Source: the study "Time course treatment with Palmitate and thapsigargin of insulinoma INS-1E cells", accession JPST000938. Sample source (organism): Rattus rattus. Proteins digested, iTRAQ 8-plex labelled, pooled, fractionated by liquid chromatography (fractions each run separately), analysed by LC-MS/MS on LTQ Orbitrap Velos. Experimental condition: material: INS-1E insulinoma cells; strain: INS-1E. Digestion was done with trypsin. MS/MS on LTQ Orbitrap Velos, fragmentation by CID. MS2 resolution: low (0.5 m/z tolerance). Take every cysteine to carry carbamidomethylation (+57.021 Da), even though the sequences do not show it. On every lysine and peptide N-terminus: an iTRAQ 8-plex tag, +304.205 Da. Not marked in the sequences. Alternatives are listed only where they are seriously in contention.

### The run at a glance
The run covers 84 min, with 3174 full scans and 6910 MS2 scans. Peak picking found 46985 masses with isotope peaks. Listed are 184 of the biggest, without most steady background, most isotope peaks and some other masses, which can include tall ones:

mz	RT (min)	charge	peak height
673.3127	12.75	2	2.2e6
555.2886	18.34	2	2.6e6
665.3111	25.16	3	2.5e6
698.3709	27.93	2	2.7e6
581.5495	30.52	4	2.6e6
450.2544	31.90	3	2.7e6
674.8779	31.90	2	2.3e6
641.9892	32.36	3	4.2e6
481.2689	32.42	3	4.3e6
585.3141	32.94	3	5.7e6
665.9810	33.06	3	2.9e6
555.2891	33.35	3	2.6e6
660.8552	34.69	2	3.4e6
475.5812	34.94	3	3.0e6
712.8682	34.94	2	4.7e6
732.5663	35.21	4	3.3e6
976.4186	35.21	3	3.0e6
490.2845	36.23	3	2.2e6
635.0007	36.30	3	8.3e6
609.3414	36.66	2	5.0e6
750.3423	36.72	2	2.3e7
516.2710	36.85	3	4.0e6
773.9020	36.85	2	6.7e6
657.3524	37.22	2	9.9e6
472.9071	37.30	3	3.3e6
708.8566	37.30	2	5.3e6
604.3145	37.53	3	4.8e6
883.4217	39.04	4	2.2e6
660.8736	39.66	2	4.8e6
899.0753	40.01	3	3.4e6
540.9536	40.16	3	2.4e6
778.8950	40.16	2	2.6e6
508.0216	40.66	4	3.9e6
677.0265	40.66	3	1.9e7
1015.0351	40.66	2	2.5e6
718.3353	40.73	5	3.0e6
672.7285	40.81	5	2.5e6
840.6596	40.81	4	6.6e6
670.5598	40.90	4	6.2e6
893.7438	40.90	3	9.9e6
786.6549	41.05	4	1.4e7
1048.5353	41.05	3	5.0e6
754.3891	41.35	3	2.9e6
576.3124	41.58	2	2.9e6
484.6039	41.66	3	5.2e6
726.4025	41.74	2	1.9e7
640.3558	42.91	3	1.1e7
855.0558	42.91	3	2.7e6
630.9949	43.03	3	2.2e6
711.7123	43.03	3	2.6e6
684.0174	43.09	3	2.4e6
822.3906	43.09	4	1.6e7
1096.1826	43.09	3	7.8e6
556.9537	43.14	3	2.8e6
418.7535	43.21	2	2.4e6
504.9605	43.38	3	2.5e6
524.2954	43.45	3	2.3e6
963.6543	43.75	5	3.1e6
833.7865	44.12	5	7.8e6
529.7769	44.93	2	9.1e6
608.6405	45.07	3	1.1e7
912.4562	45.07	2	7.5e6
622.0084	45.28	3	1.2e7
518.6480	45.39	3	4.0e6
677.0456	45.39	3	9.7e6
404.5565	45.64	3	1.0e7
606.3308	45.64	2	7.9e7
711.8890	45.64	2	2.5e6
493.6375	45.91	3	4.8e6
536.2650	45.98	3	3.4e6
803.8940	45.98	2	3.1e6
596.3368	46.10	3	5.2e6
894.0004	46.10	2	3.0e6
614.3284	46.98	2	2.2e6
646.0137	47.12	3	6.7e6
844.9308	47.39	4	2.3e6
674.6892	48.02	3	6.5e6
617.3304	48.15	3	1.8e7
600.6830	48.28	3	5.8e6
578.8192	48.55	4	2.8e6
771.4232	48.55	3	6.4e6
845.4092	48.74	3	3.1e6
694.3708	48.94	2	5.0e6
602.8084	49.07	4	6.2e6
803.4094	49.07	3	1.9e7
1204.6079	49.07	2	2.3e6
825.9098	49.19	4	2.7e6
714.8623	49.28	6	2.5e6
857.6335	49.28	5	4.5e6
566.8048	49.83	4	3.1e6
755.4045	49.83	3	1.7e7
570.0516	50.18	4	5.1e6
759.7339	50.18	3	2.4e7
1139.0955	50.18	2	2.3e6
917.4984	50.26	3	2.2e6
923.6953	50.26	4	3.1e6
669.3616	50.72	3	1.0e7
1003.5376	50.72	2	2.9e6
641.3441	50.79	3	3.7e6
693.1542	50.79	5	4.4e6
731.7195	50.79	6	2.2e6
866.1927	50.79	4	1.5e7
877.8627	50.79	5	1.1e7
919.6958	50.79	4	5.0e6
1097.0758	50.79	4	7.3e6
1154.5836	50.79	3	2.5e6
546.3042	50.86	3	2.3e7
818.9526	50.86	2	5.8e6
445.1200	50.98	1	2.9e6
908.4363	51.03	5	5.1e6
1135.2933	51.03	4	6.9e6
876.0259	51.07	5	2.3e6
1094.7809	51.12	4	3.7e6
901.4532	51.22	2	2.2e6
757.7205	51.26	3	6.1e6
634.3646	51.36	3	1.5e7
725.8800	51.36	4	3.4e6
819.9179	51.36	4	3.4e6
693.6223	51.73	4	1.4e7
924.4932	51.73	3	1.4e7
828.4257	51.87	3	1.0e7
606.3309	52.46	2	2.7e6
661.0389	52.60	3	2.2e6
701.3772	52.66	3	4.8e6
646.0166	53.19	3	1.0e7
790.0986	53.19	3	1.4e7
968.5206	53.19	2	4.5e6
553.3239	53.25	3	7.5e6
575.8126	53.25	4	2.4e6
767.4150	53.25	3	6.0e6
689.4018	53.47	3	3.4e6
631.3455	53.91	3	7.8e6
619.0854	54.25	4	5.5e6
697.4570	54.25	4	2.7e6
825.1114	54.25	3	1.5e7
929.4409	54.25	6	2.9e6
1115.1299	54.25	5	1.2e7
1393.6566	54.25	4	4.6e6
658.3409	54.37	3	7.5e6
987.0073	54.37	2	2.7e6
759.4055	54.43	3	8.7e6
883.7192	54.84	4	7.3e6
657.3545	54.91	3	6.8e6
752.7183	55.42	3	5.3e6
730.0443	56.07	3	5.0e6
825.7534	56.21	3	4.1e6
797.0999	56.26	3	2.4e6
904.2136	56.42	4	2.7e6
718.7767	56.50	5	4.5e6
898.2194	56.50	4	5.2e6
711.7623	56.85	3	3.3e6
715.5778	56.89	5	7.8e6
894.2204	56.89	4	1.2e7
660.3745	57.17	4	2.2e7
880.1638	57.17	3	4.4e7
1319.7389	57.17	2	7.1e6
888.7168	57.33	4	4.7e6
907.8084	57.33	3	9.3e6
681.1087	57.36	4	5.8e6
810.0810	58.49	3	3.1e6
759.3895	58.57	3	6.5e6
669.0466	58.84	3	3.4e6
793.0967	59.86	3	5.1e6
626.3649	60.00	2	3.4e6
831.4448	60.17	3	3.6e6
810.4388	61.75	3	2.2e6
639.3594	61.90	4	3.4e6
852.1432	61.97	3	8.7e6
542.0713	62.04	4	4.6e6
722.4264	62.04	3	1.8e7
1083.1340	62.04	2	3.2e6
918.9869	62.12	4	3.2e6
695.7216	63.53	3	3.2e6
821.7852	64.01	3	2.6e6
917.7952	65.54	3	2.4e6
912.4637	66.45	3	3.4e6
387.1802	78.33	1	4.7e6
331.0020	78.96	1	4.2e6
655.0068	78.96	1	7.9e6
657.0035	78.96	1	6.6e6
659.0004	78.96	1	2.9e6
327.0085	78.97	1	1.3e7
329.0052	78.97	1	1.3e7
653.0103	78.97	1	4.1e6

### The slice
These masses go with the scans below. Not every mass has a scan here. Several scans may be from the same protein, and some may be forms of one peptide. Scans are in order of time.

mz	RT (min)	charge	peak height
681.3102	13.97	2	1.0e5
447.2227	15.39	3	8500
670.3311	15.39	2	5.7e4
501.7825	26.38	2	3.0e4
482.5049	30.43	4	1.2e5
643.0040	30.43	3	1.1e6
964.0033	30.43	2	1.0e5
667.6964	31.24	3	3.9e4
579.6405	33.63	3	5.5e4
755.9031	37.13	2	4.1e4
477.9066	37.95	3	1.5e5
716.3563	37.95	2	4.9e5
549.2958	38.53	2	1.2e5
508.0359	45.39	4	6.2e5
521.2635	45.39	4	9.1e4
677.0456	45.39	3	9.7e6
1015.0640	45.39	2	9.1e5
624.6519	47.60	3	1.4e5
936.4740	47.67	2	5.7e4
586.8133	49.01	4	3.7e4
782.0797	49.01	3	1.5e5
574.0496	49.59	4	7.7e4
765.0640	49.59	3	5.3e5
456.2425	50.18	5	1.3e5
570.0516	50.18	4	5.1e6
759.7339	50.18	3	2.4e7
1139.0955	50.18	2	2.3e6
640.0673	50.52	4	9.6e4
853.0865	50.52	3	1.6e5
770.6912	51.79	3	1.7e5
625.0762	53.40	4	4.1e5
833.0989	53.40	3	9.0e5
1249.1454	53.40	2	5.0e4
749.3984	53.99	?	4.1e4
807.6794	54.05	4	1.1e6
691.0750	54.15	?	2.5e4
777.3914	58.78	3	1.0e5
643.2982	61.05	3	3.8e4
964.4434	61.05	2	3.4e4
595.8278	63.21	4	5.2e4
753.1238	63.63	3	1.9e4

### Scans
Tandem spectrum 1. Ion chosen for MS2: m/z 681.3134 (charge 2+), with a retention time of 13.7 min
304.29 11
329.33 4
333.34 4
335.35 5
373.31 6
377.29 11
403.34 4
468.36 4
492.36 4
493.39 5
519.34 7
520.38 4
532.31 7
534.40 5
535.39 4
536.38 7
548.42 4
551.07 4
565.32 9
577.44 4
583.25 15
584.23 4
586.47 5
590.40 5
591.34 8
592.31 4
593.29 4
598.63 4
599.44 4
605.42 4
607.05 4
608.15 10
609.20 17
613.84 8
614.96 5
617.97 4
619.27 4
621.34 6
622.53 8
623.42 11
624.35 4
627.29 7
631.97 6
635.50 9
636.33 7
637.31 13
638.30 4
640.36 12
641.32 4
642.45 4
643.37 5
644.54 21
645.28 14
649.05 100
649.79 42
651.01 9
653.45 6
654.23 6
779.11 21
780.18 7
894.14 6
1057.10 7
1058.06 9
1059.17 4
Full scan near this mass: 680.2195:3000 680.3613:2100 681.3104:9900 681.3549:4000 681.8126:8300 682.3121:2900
Peptide: M(+31.99)DASSTEER [40%]
Peak assignments:
y7	779.11
b2	583.25
y2	304.29
b2-18	565.32
y7 13C	780.18
b3	654.23
y8	894.14
b2 13C	584.23

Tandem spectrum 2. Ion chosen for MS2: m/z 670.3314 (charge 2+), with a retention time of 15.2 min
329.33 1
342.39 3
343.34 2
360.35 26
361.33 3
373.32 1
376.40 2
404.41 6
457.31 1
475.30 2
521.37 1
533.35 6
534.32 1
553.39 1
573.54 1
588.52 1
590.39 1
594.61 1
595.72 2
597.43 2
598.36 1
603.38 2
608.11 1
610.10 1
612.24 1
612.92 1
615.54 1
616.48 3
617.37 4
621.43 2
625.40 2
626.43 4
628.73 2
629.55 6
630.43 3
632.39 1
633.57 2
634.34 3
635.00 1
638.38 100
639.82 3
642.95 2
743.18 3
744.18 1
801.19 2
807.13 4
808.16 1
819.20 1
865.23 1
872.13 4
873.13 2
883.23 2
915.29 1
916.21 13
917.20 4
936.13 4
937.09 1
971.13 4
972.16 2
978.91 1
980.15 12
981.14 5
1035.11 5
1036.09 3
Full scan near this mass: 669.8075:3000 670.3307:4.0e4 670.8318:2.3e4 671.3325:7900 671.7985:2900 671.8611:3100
Peptide: VEGM(+15.99)QN(+0.98)QGR [98%]
Peak assignments:
y3	360.35
b6	980.15
b2	533.35
b6 13C	981.14
y3 13C	361.33
y5	603.38
b2 13C	534.32

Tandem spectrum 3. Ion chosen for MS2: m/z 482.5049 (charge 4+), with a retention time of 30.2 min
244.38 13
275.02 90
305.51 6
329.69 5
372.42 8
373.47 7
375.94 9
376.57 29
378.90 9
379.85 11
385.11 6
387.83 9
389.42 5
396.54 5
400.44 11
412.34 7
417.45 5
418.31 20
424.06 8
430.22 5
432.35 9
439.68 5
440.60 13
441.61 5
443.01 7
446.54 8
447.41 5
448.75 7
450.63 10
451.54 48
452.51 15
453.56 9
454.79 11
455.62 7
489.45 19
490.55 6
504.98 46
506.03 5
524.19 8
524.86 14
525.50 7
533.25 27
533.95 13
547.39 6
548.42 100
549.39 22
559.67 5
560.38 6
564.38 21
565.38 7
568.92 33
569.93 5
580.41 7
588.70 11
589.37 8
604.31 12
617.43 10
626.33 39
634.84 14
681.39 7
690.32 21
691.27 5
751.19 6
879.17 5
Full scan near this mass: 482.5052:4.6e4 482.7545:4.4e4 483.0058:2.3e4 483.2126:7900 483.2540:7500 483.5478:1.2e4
Peptide: ALDM(+15.99)QEGADQPK [99%]
Peak assignments:
y2	548.42
y2^2+	275.02
y1	451.54
b6^2+	504.98
b9^2+	626.33
b8^2+	568.92
b7^2+	533.25
y2 13C	549.39
b10^2+	690.32
b2	489.45
y1 13C	452.51
b3	604.31
b9-18^2+	617.43
b2 13C	490.55

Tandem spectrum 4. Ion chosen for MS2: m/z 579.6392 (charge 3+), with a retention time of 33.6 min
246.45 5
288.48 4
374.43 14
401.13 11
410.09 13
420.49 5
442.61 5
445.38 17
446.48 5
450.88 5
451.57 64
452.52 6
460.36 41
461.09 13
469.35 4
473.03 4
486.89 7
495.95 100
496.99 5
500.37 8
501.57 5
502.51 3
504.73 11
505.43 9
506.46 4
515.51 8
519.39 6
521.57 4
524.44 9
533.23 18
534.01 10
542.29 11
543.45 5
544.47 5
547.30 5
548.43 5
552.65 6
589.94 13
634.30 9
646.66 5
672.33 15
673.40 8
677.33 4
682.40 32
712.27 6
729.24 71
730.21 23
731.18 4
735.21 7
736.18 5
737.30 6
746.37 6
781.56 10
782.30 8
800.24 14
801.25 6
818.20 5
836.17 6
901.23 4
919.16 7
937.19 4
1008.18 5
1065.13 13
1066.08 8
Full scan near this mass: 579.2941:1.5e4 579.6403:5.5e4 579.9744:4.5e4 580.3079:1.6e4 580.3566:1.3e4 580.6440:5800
Peptide: DVDTTTAGINAQAR [99%]
Peak assignments:
b7-18^2+	495.95
y7	729.24
y9^2+	451.57
b11^2+	682.40
y7 13C	730.21
b8^2+	533.23
y4	445.38
y6	672.33
y8	800.24
b9^2+	589.94
y5-17	542.29
y8^2+	401.13
b7^2+	504.73
b3	634.30
b8-18^2+	524.44
b13^2+	782.30
b4	735.21
b12^2+	746.37
b2	519.39
y8 13C	801.25
y4 13C	446.48
y5-17 13C	543.45

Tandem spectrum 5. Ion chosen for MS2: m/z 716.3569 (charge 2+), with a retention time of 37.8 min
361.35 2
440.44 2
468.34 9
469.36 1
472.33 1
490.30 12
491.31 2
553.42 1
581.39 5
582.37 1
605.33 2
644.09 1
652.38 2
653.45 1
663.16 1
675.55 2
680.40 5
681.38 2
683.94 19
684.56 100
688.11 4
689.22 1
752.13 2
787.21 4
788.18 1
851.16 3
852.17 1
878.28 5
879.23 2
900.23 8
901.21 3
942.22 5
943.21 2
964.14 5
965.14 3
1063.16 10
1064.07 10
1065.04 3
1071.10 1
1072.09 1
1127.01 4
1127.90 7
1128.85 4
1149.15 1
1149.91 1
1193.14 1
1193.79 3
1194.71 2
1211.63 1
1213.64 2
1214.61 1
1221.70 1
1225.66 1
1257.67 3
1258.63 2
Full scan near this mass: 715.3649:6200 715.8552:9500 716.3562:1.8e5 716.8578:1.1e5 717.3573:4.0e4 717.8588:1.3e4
Peptide: YLVM(+15.99)DEADR [99%]
Peak assignments:
y4	490.30
b1	468.34
b2	581.39
b3	680.40
b8	1257.67
y3	361.35
a3	652.38
a1	440.44
y4 13C	491.31
b8 13C	1258.63
b3 13C	681.38
b2 13C	582.37
b1 13C	469.36

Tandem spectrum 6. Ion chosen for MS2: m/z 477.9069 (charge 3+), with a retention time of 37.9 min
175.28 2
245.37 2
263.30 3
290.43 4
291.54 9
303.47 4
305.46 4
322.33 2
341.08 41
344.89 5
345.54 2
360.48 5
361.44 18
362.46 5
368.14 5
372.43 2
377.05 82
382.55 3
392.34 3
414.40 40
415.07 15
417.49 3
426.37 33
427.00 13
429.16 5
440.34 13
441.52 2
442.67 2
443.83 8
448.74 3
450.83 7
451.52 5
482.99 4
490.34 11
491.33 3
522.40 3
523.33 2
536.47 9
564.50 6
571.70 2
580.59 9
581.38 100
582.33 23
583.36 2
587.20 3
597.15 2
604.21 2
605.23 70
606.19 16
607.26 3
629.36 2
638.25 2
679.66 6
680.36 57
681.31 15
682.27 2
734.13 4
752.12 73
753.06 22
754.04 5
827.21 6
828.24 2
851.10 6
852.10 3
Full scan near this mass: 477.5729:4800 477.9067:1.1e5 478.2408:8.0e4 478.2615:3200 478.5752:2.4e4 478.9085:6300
The same neutral mass as scan 5, at another charge and at about the same time. Recurring here: that scan's b2, b3, y3 and y4.
Peptide: YLVM(+15.99)DEADR [99%]
Peak assignments:
b2	581.38
y6^2+	377.05
y6	752.12
y5	605.23
b3	680.36
b4^2+	414.40
y7^2+	426.37
b2 13C	582.33
y6 13C	753.06
y3	361.44
y5 13C	606.19
b3 13C	681.31
a1	440.34
y4	490.34
b6^2+	536.47
y3 13C	362.46
y8^2+	482.99
y4 13C	491.33

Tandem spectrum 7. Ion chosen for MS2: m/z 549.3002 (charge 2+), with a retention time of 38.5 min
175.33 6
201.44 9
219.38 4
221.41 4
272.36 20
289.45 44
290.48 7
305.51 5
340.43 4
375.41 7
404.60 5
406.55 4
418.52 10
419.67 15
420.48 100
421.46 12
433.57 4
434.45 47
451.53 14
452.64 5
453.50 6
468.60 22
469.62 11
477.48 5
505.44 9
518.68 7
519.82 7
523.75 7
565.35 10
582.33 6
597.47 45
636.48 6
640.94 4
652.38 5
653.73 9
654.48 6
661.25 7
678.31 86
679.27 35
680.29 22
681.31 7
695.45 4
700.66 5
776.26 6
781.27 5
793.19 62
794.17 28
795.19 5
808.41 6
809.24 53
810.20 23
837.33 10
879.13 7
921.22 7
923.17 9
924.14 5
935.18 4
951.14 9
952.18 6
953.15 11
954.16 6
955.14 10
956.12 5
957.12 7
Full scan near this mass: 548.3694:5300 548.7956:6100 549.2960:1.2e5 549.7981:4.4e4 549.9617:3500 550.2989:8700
Peptide: no peptide assigned

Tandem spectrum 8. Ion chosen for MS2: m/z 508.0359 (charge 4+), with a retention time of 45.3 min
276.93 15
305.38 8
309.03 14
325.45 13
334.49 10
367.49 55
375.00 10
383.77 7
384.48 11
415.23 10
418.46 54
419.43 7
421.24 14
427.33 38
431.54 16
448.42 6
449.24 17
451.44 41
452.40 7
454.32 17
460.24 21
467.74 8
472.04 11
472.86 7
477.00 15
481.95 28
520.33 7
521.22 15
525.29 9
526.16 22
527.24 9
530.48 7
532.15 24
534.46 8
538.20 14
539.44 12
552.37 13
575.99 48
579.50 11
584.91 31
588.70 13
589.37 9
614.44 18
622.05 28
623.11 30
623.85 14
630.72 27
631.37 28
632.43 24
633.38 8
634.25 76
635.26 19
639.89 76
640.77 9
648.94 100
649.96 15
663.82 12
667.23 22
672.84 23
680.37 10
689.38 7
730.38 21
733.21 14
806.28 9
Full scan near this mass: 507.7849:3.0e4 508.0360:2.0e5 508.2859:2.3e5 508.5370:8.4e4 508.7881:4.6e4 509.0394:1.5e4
Peptide: ISEVQTDVSVDTK [99%]
Peak assignments:
y9^2+	648.94
b3	634.25
b1	418.46
y1	451.44
y5^2+	427.33
y8^2+	584.91
b6^2+	481.95
y3	667.23
b3 13C	635.26
y6^2+	477.00
y2	552.37
y6-18^2+	467.74
y1 13C	452.40
b1 13C	419.43
y4^2+	383.77
b7-18^2+	530.48
y10-18^2+	689.38

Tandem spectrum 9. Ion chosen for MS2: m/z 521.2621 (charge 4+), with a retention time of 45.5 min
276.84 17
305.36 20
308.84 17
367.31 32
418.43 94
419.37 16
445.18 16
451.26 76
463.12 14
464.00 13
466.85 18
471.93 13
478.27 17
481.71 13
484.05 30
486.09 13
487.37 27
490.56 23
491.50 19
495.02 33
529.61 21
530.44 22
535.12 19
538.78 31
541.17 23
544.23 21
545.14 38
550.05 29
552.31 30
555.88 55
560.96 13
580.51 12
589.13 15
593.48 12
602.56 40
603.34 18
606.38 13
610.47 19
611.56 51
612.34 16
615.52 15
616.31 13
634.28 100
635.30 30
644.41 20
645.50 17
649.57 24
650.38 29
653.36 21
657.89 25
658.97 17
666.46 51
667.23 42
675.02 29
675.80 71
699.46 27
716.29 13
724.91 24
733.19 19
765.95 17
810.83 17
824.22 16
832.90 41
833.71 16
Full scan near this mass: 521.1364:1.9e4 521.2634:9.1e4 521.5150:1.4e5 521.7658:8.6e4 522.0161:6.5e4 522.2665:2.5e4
Peptide: no confident match

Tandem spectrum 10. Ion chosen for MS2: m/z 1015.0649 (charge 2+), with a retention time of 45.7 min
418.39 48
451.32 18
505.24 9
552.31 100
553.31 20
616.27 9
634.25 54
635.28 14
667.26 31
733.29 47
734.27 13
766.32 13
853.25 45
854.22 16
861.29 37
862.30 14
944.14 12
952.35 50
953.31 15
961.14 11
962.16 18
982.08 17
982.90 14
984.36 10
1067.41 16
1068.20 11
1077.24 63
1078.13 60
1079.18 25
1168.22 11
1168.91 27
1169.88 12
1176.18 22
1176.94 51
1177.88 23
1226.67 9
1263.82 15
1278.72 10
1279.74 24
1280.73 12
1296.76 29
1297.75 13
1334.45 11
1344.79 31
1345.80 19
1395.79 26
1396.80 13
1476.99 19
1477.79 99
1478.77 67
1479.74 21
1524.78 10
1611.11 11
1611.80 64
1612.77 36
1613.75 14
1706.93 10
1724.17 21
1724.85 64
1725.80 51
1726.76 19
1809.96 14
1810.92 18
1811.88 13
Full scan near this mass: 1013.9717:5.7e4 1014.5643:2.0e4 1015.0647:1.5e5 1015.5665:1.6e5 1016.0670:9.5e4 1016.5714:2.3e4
The same neutral mass as scan 8, in a different charge state and at about the same time. Shared peaks include scan 8's b1, b3, y1, y2 and y3.
Peptide: ISEVQTDVSVDTK [99%]
Peak assignments:
y2	552.31
b11	1477.79
b11 13C	1478.77
y12	1611.80
b7	1077.24
b3	634.25
y6	952.35
b1	418.39
b4	733.29
y5	853.25
b5	861.29
y12 13C	1612.77
y3	667.26
y9	1296.76
y10	1395.79
y2 13C	553.31
y1	451.32
y5 13C	854.22
y7	1067.41
y6 13C	953.31
b9	1263.82
b3 13C	635.28
b5 13C	862.30
b4 13C	734.27
y10 13C	1396.80
y4	766.32
y9 13C	1297.75
y11	1524.78
b3-18	616.27
b2	505.24

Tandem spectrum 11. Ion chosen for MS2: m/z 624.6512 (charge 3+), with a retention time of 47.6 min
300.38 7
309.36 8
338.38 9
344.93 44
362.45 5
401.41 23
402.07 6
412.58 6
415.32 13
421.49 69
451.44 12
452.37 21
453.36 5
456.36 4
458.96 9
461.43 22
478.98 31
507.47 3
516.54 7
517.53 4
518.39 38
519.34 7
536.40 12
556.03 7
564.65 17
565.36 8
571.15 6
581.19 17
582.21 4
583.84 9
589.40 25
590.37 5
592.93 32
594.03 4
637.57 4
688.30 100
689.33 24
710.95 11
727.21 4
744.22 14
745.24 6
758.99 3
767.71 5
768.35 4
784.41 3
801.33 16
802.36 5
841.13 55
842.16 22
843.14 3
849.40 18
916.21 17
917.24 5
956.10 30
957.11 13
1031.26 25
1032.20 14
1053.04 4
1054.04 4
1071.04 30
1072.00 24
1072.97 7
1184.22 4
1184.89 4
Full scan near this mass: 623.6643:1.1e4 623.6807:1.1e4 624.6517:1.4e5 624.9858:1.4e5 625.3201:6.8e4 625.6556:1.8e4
Peptide: GVGVALDDPYENYR [99%]
Peak assignments:
b5	688.30
y6^2+	421.49
y6	841.13
b3	518.39
y9^2+	592.93
y7^2+	478.98
y7	956.10
b8	1031.26
b5 13C	689.33
b6^2+	401.41
y6 13C	842.16
b13^2+	849.40
b7	916.21
b9^2+	564.65
y4	581.19
b6	801.33
y5	744.22
b8 13C	1032.20
y7 13C	957.11
y8^2+	536.40
b11^2+	710.95
y9-18^2+	583.84
b7^2+	458.96
b4^2+	309.36
b3 13C	519.34
y5 13C	745.24
b7 13C	917.24
b6 13C	802.36
b12^2+	767.71
y5-17	727.21
y9	1184.22
y4 13C	582.21

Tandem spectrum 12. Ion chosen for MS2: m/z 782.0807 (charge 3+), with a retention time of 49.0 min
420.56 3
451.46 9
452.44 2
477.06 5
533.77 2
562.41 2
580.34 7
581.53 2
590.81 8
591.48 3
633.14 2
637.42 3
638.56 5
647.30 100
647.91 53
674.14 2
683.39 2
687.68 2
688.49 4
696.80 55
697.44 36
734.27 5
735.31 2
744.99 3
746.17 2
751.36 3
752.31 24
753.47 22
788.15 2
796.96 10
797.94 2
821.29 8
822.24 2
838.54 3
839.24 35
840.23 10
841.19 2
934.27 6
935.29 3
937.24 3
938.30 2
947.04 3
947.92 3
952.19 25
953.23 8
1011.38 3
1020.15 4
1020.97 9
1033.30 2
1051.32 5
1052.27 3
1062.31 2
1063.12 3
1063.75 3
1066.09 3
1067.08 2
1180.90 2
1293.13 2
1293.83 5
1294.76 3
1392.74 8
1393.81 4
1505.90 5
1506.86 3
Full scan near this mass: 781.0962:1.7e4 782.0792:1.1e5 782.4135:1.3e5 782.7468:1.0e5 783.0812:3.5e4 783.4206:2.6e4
Peptide: SGTNCLENLVISN(+0.98)GEK [95%]
Peak assignments:
b9^2+	647.30
b10^2+	696.80
y5	839.24
y6	952.19
y4	752.31
b12^2+	796.96
y5 13C	840.23
y1	451.46
b8^2+	590.81
y5-18	821.29
y6 13C	953.23
b10	1392.74
y2	580.34
b11	1505.90
b10 13C	1393.81
y3	637.42
b11 13C	1506.86
y5-18 13C	822.24
y2 13C	581.53
y1 13C	452.44

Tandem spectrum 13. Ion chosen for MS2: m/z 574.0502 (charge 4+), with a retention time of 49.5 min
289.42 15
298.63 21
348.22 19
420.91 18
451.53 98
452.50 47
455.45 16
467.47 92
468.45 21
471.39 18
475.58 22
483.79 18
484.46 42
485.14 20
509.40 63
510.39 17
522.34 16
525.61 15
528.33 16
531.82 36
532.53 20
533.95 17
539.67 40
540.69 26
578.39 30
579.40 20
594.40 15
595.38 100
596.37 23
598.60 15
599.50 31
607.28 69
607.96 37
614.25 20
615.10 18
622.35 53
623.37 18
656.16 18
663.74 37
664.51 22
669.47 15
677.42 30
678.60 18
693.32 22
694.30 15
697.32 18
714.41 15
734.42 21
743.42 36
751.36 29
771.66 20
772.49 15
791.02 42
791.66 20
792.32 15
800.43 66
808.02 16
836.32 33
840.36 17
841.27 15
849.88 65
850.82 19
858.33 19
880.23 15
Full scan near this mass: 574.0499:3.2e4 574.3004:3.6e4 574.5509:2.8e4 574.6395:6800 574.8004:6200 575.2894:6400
Peptide: FGIEDTLM(+31.99)EENVQK [85%]
Peak assignments:
y1	451.53
y7^2+	607.28
b2	509.40
b8^2+ or b3	622.35
y8^2+	663.74
y11^2+	836.32
b10^2+ or b4	751.36
b12^2+	858.33
b2 13C	510.39
y9^2+	714.41
a3	594.40

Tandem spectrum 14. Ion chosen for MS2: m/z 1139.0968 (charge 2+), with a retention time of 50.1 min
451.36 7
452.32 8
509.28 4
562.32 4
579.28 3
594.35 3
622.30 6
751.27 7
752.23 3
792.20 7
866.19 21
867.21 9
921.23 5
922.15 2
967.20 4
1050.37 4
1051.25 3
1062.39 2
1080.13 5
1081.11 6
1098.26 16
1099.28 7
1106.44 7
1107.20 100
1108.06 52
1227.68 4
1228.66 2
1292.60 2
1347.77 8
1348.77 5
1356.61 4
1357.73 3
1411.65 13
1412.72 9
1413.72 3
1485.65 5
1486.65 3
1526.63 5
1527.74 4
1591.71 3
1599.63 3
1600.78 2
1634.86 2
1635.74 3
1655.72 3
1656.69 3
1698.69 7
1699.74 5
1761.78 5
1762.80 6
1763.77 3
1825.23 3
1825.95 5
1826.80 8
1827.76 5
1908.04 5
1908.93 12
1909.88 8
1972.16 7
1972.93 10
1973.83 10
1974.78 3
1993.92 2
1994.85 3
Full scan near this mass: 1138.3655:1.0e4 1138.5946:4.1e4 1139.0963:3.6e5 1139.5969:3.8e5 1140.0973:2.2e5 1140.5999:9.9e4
Peptide: FGIEDTLM(+15.99)EENVQK [99%]
Peak assignments:
b5	866.19
y9	1411.65
b5 13C	867.21
y9 13C	1412.72
b13	1826.80
b1	452.32
b12	1698.69
b4	751.27
y1	451.36
b3	622.30
b13 13C	1827.76
y10	1526.63
y13	1825.95
b10	1485.65
b12 13C	1699.74
y2-17	562.32
b8	1227.68
b9	1356.61
y10 13C	1527.74
b2	509.28
y6	1050.37
b9 13C	1357.73
y11	1655.72
b11	1599.63
y11 13C	1656.69
b10 13C	1486.65
y2	579.28
b4 13C	752.23
a3	594.35
y6 13C	1051.25
b7-18	1062.39
b11 13C	1600.78
y8-18	1292.60
b8 13C	1228.66

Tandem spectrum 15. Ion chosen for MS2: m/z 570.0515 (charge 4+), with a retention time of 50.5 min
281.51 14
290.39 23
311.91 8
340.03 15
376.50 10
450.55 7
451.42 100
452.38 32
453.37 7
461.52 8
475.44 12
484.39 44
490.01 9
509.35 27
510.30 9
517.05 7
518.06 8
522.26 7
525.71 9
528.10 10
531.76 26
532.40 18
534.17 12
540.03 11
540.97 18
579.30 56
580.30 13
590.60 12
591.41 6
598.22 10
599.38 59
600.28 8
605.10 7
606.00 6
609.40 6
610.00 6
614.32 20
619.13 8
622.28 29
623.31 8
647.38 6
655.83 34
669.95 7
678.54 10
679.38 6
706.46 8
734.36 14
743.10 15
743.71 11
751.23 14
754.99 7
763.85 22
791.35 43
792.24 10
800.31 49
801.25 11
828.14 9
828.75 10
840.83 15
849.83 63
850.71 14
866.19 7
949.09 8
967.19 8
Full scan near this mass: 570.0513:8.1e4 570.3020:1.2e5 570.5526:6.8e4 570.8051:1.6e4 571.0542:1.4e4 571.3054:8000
Same neutral mass as scan 14, in a different charge state and at about the same time. Shared peaks include that scan's b2, b3, b4, y1 and y2.
Peptide: FGIEDTLM(+15.99)EENVQK [99%]
Peak assignments:
y1	451.42
b12^2+	849.83
y7^2+	599.38
y2	579.30
b11^2+	800.31
b6^2+	484.39
b11-18^2+	791.35
y8^2+	655.83
y1 13C	452.38
b3	622.28
b2	509.35
y2^2+	290.39
y10^2+	763.85
b8^2+	614.32
b7^2+	540.97
b4	751.23
y2 13C	580.30
b10^2+	743.71
y3	678.54
y11^2+	828.75
b2 13C	510.30
b3 13C	623.31
y9^2+	706.46
y5^2+	461.52
y10-18^2+	754.99
b9-18^2+	669.95

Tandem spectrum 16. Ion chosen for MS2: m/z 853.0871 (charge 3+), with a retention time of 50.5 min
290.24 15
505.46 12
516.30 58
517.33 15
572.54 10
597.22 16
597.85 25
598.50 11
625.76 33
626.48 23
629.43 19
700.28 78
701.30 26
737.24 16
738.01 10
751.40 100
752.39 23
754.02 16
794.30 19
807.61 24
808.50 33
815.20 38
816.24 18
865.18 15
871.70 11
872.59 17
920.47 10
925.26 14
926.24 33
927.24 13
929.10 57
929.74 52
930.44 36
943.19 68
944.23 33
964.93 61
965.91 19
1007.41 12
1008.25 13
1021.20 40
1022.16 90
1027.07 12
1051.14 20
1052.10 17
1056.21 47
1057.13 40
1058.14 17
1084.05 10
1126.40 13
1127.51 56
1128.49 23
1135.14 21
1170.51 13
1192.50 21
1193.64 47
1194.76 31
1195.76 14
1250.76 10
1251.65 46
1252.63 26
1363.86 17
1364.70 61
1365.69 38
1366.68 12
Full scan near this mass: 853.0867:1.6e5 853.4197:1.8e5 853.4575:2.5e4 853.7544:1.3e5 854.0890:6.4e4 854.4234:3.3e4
Peptide: SICEAGEAELHIQDALPEDR [99%]
Peak assignments:
b11^2+	751.40
y6	700.28
y8	943.19
b10	1364.70
b15^2+	964.93
y4	516.30
b14^2+	929.74
y10	1193.64
b9	1251.65
y7	815.20
b10 13C	1365.69
y8 13C	944.23
y10 13C	1194.76
b9 13C	1252.63
y6 13C	701.30
b19^2+	1192.50
y5	629.43
b4	794.30
y7 13C	816.24
y10^2+	597.22
y13^2+	754.02
y2	290.24
y4 13C	517.33
y18^2+	1027.07
b2	505.46
b14-18^2+	920.47

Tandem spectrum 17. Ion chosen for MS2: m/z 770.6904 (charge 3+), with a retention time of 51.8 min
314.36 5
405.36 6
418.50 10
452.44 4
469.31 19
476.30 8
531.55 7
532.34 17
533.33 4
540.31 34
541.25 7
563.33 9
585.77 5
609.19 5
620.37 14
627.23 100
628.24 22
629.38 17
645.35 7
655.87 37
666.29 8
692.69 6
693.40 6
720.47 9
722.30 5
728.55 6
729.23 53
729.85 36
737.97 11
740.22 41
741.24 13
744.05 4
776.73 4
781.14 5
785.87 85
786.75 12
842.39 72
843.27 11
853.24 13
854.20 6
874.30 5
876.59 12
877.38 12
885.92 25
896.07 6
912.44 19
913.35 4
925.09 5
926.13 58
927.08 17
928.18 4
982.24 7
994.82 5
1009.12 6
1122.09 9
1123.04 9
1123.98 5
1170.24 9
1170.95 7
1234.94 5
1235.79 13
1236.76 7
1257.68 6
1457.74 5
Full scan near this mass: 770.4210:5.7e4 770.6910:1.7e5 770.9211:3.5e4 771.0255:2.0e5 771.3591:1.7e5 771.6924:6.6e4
Peptide: M(+15.99)EDTEPFSAELLSAM(+31.99)MR [45%]; M(+15.99)EDTEPFSAELLSAMM(+31.99)R [45%]
The site of the modification is ambiguous.
Peak assignments for the first candidate:
y5	627.23
b11^2+	785.87
b12^2+	842.39
b5	926.13
b10^2+	729.23
y6	740.22
b9-18^2+	655.87
y4	540.31
b13^2+	885.92
y5 13C	628.24
y3	469.31
b14-18^2+	912.44
b5 13C	927.08
b8-18^2+	620.37
y7	853.24
y6 13C	741.24
b10-18^2+	720.47
b2-18	563.33
b7	1170.24
y4 13C	541.25
y8	982.24
b8	1257.68
y12^2+	692.69
y7 13C	854.20
y5-18	609.19
y5^2+	314.36
b10	1457.74
y6-18	722.30

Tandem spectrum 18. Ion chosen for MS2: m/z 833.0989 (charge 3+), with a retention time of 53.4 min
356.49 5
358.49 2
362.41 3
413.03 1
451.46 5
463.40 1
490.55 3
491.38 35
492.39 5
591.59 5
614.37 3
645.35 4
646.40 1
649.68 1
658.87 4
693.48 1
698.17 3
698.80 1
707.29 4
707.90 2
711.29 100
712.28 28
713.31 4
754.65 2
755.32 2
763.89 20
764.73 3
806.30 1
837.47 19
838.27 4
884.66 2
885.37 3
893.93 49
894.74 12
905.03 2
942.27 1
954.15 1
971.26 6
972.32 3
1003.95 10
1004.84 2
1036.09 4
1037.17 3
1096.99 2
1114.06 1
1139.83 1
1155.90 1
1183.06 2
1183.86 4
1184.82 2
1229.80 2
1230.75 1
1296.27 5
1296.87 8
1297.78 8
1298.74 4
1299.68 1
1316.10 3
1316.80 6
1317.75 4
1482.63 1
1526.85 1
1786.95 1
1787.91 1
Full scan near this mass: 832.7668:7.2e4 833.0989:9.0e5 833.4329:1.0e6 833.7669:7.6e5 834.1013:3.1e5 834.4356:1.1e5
Peptide: GEPGPPDCDSPLFLPYK [99%]
Peak assignments:
y3	711.29
b14^2+	893.93
b2	491.38
y3 13C	712.28
b12^2+	763.89
b13^2+	837.47
y15^2+	1003.95
b10	1316.80
b2 13C	492.39
y3^2+	356.49
y7^2+	591.59
y1	451.46
b10^2+	658.87
b11^2+	707.29
b4	645.35
b10 13C	1317.75
y2	614.37
b1	362.41
b14	1786.95
b4 13C	646.40
b14 13C	1787.91

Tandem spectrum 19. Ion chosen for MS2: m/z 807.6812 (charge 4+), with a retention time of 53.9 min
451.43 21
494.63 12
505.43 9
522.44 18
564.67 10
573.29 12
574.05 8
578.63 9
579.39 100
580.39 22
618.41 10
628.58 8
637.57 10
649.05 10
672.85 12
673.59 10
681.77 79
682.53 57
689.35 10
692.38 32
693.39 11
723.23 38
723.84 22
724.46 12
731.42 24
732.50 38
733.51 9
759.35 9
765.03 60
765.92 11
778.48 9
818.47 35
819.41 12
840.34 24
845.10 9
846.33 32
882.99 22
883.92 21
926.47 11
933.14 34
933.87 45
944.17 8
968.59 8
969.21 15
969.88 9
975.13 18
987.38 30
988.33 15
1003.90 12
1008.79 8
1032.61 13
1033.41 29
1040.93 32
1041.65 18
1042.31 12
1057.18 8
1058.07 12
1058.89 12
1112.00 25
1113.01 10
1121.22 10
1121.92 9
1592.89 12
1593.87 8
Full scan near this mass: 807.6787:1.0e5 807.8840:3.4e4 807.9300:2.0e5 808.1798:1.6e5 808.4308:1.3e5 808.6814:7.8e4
Peptide: SILIDESTQATEPECM(+31.99)VPVVLGAK [75%]
Peak assignments:
y3	579.39
b10^2+	681.77
y14^2+	933.87
b11^2+	732.50
y12^2+	818.47
b5	846.33
y4	692.38
y7	987.38
y16^2+	1033.41
b17-18^2+	1112.00
b4	731.42
y13^2+	882.99
y3 13C	580.39
y1	451.43
y2	522.44
y15^2+	969.21
y7 13C	988.33
b12	1592.89
y4 13C	693.39
b17^2+	1121.22
b3	618.41
b12 13C	1593.87

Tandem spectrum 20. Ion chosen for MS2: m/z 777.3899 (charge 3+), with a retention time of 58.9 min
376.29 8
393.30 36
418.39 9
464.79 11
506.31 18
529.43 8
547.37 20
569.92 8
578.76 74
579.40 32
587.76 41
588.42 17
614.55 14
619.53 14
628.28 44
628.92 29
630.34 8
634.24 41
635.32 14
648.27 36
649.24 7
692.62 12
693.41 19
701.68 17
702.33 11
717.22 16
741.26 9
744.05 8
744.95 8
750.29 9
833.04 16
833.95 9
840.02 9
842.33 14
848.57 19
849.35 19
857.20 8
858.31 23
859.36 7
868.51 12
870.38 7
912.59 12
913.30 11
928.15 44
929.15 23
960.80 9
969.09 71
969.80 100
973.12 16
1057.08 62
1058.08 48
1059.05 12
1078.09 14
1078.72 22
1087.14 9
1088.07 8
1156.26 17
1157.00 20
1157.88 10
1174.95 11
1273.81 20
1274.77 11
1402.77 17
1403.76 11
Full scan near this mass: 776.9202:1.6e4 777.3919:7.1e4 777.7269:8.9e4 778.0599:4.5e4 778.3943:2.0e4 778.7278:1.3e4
Peptide: LETPLDNSVEFM(+15.99)QIW(+31.99)R [90%]
Peak assignments:
b14^2+	969.80
y8^2+	578.76
y7	1057.08
y7 13C	1058.08
y6	928.15
b9-18^2+	628.28
y4	634.24
b8^2+	587.76
y2	393.30
b3	648.27
b5	858.31
y6 13C	929.15
b15^2+	1078.72
b9	1273.81
b2	547.37
b12^2+	849.35
y3	506.31
b10^2+	701.68
b10	1402.77
y13^2+	842.33
y4 13C	635.32
b10 13C	1403.76
b13^2+	913.30
y6^2+	464.79
b9 13C	1274.77
b12-18^2+	840.02
b1	418.39
y7^2+ or b2-18	529.43
b3-18	630.34
b5 13C	859.36
b3 13C	649.24

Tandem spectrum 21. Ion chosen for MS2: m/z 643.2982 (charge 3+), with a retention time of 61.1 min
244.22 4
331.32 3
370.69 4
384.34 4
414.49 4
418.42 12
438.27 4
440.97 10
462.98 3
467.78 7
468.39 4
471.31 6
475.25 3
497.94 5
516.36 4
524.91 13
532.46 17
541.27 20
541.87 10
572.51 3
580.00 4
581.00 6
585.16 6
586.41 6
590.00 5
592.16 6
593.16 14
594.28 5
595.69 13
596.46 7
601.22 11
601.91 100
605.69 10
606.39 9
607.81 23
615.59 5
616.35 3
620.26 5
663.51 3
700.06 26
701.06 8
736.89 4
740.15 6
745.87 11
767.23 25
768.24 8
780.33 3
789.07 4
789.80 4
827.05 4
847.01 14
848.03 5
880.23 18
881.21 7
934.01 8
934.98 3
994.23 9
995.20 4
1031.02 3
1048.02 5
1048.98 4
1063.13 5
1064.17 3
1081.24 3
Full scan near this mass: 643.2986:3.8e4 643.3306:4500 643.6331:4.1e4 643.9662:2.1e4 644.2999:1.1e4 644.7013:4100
Peptide: ISDFLNSFDM(+31.99)SCR [85%]
Peak assignments:
b3-18	601.91
y5	700.06
b4	767.23
b7^2+	541.27
b5	880.23
y6	847.01
y8^2+	524.91
b8-18^2+	605.69
b6	994.23
y7	934.01
y5 13C	701.06
b4 13C	768.24
b5 13C	881.21
a3	592.16
y9^2+	581.00
y6 13C	848.03
y8	1048.02
b3	620.26
b6 13C	995.20
y8 13C	1048.98
b7	1081.24
y7 13C	934.98

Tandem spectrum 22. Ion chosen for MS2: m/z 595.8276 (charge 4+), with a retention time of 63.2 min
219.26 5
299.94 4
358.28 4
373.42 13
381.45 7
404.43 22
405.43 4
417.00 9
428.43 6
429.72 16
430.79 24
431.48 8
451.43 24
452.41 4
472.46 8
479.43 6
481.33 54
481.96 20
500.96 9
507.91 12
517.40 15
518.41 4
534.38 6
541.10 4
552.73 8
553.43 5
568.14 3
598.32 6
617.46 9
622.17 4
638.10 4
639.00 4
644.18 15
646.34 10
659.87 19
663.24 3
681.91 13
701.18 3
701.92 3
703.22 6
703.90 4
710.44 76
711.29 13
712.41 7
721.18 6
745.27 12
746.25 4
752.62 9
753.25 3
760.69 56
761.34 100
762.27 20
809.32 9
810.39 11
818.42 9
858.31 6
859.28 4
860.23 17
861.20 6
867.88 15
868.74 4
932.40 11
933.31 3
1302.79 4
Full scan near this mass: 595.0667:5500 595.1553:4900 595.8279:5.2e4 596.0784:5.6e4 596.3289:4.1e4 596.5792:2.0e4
Peptide: VLEDVTGEEFVLFM(+15.99)K [99%]
Peak assignments:
y9^2+	710.44
y10^2+	760.69
b6^2+	481.33
y1	451.43
b5^2+	430.79
b1	404.43
b5	860.23
y4^2+	429.72
y12^2+	867.88
b2	517.40
y3^2+	373.42
y8^2+	681.91
y3	745.27
y13^2+	932.40
y11^2+	810.39
b3	646.34
b7-18^2+	500.96
y7^2+	617.46
b12^2+	818.42
b12-18^2+	809.32
y6^2+	552.73
y5^2+	479.43
y2	598.32
y4	858.31
b5 13C	861.20
b9^2+	639.00
y3 13C	746.25
b2 13C	518.41
y4 13C	859.28
y1 13C	452.41
b1 13C	405.43

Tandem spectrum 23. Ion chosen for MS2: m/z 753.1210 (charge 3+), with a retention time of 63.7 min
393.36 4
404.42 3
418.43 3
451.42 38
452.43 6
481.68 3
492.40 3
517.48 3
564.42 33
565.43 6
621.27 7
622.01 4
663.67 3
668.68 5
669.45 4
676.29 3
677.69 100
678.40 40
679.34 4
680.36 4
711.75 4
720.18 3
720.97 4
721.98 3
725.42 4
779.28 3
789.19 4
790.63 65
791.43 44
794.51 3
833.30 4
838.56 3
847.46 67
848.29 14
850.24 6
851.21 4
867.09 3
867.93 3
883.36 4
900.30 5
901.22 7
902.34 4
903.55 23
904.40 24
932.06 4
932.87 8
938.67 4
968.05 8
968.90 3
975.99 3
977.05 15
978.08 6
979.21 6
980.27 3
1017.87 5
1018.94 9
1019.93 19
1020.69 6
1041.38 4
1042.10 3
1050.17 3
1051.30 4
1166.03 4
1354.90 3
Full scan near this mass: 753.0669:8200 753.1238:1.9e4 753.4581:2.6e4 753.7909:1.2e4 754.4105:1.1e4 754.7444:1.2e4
Peptide: IVDGPDPENIILILK [99%]
Peak assignments:
y3	677.69
b13^2+	847.46
y4	790.63
y1	451.42
y2	564.42
b14^2+	904.40
y5	903.55
y2 13C	565.43
b1	418.43
b10	1354.90
b2	517.48

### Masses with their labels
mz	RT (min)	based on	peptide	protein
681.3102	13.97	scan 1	M(+31.99)DASSTEER (only a guess)	Scgn, if the peptide is right
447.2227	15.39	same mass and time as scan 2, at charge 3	VEGM(+15.99)QN(+0.98)QGR	Rrbp1
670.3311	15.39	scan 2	VEGM(+15.99)QN(+0.98)QGR	Rrbp1
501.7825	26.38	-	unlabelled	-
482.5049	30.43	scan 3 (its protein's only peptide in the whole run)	ALDM(+15.99)QEGADQPK	Pfkfb2 (rests on one peptide)
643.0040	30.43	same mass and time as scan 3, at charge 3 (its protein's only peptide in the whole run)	ALDM(+15.99)QEGADQPK	Pfkfb2 (rests on one peptide)
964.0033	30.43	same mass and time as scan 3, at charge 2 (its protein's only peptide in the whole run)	ALDM(+15.99)QEGADQPK	Pfkfb2 (rests on one peptide)
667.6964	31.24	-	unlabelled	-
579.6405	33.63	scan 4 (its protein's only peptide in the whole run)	DVDTTTAGINAQAR	Radil (rests on one peptide)
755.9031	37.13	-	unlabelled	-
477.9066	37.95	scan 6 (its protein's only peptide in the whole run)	YLVM(+15.99)DEADR	Ddx47 (rests on one peptide)
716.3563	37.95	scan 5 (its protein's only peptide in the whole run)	YLVM(+15.99)DEADR	Ddx47 (rests on one peptide)
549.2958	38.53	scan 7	unlabelled	-
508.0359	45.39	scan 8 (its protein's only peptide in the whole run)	ISEVQTDVSVDTK	Twf1 (rests on one peptide)
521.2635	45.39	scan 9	unlabelled	-
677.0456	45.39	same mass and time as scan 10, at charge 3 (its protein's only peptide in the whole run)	ISEVQTDVSVDTK	Twf1 (rests on one peptide)
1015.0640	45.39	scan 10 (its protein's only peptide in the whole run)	ISEVQTDVSVDTK	Twf1 (rests on one peptide)
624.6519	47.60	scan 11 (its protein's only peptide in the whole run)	GVGVALDDPYENYR	Cherp (rests on one peptide)
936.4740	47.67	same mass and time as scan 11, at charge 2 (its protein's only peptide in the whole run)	GVGVALDDPYENYR	Cherp (rests on one peptide)
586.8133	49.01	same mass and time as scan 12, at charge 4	SGTNCLENLVISN(+0.98)GEK	Arfgef2
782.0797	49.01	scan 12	SGTNCLENLVISN(+0.98)GEK	Arfgef2
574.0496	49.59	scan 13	FGIEDTLM(+31.99)EENVQK	Scgn
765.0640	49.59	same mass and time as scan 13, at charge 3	FGIEDTLM(+31.99)EENVQK	Scgn
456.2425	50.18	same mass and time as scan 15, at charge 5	FGIEDTLM(+15.99)EENVQK	Scgn
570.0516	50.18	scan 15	FGIEDTLM(+15.99)EENVQK	Scgn
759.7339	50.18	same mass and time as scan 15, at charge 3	FGIEDTLM(+15.99)EENVQK	Scgn
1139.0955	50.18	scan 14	FGIEDTLM(+15.99)EENVQK	Scgn
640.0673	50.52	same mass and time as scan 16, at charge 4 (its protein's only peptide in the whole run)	SICEAGEAELHIQDALPEDR	Mylk (rests on one peptide)
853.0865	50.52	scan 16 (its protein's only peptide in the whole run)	SICEAGEAELHIQDALPEDR	Mylk (rests on one peptide)
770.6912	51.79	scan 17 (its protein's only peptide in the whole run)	M(+15.99)EDTEPFSAELLSAM(+31.99)MR (site uncertain)	Gnao1 (rests on one peptide)
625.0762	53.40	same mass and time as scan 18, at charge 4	GEPGPPDCDSPLFLPYK	Rrbp1
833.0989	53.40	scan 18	GEPGPPDCDSPLFLPYK	Rrbp1
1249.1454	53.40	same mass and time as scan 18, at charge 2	GEPGPPDCDSPLFLPYK	Rrbp1
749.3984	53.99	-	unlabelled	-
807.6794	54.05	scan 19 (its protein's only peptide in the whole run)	SILIDESTQATEPECM(+31.99)VPVVLGAK (uncertain)	Upf1, if the peptide is right (rests on one peptide)
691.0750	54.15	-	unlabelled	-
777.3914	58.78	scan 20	LETPLDNSVEFM(+15.99)QIW(+31.99)R	Scgn
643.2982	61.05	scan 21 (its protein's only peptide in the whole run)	ISDFLNSFDM(+31.99)SCR	Brk1 (rests on one peptide)
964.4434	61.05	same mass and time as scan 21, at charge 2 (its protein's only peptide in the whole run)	ISDFLNSFDM(+31.99)SCR	Brk1 (rests on one peptide)
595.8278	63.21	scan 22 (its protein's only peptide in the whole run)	VLEDVTGEEFVLFM(+15.99)K	Api5 (rests on one peptide)
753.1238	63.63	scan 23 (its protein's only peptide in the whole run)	IVDGPDPENIILILK	Dnajc13 (rests on one peptide)

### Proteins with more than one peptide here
- Scans 2 and 18: 2 peptides of Ribosome-binding protein 1 (Rrbp1, F1M853, Rattus norvegicus). These scans cover residues 522-530 and 685-701 of its 1453 residues.
- Scans 13, 14, 15 and 20: 2 peptides of Secretagogin (Scgn, Q6R556, Rattus norvegicus). These scans cover residues 48-61 and 100-115 of its 276 residues. Scan 1 may belong here too.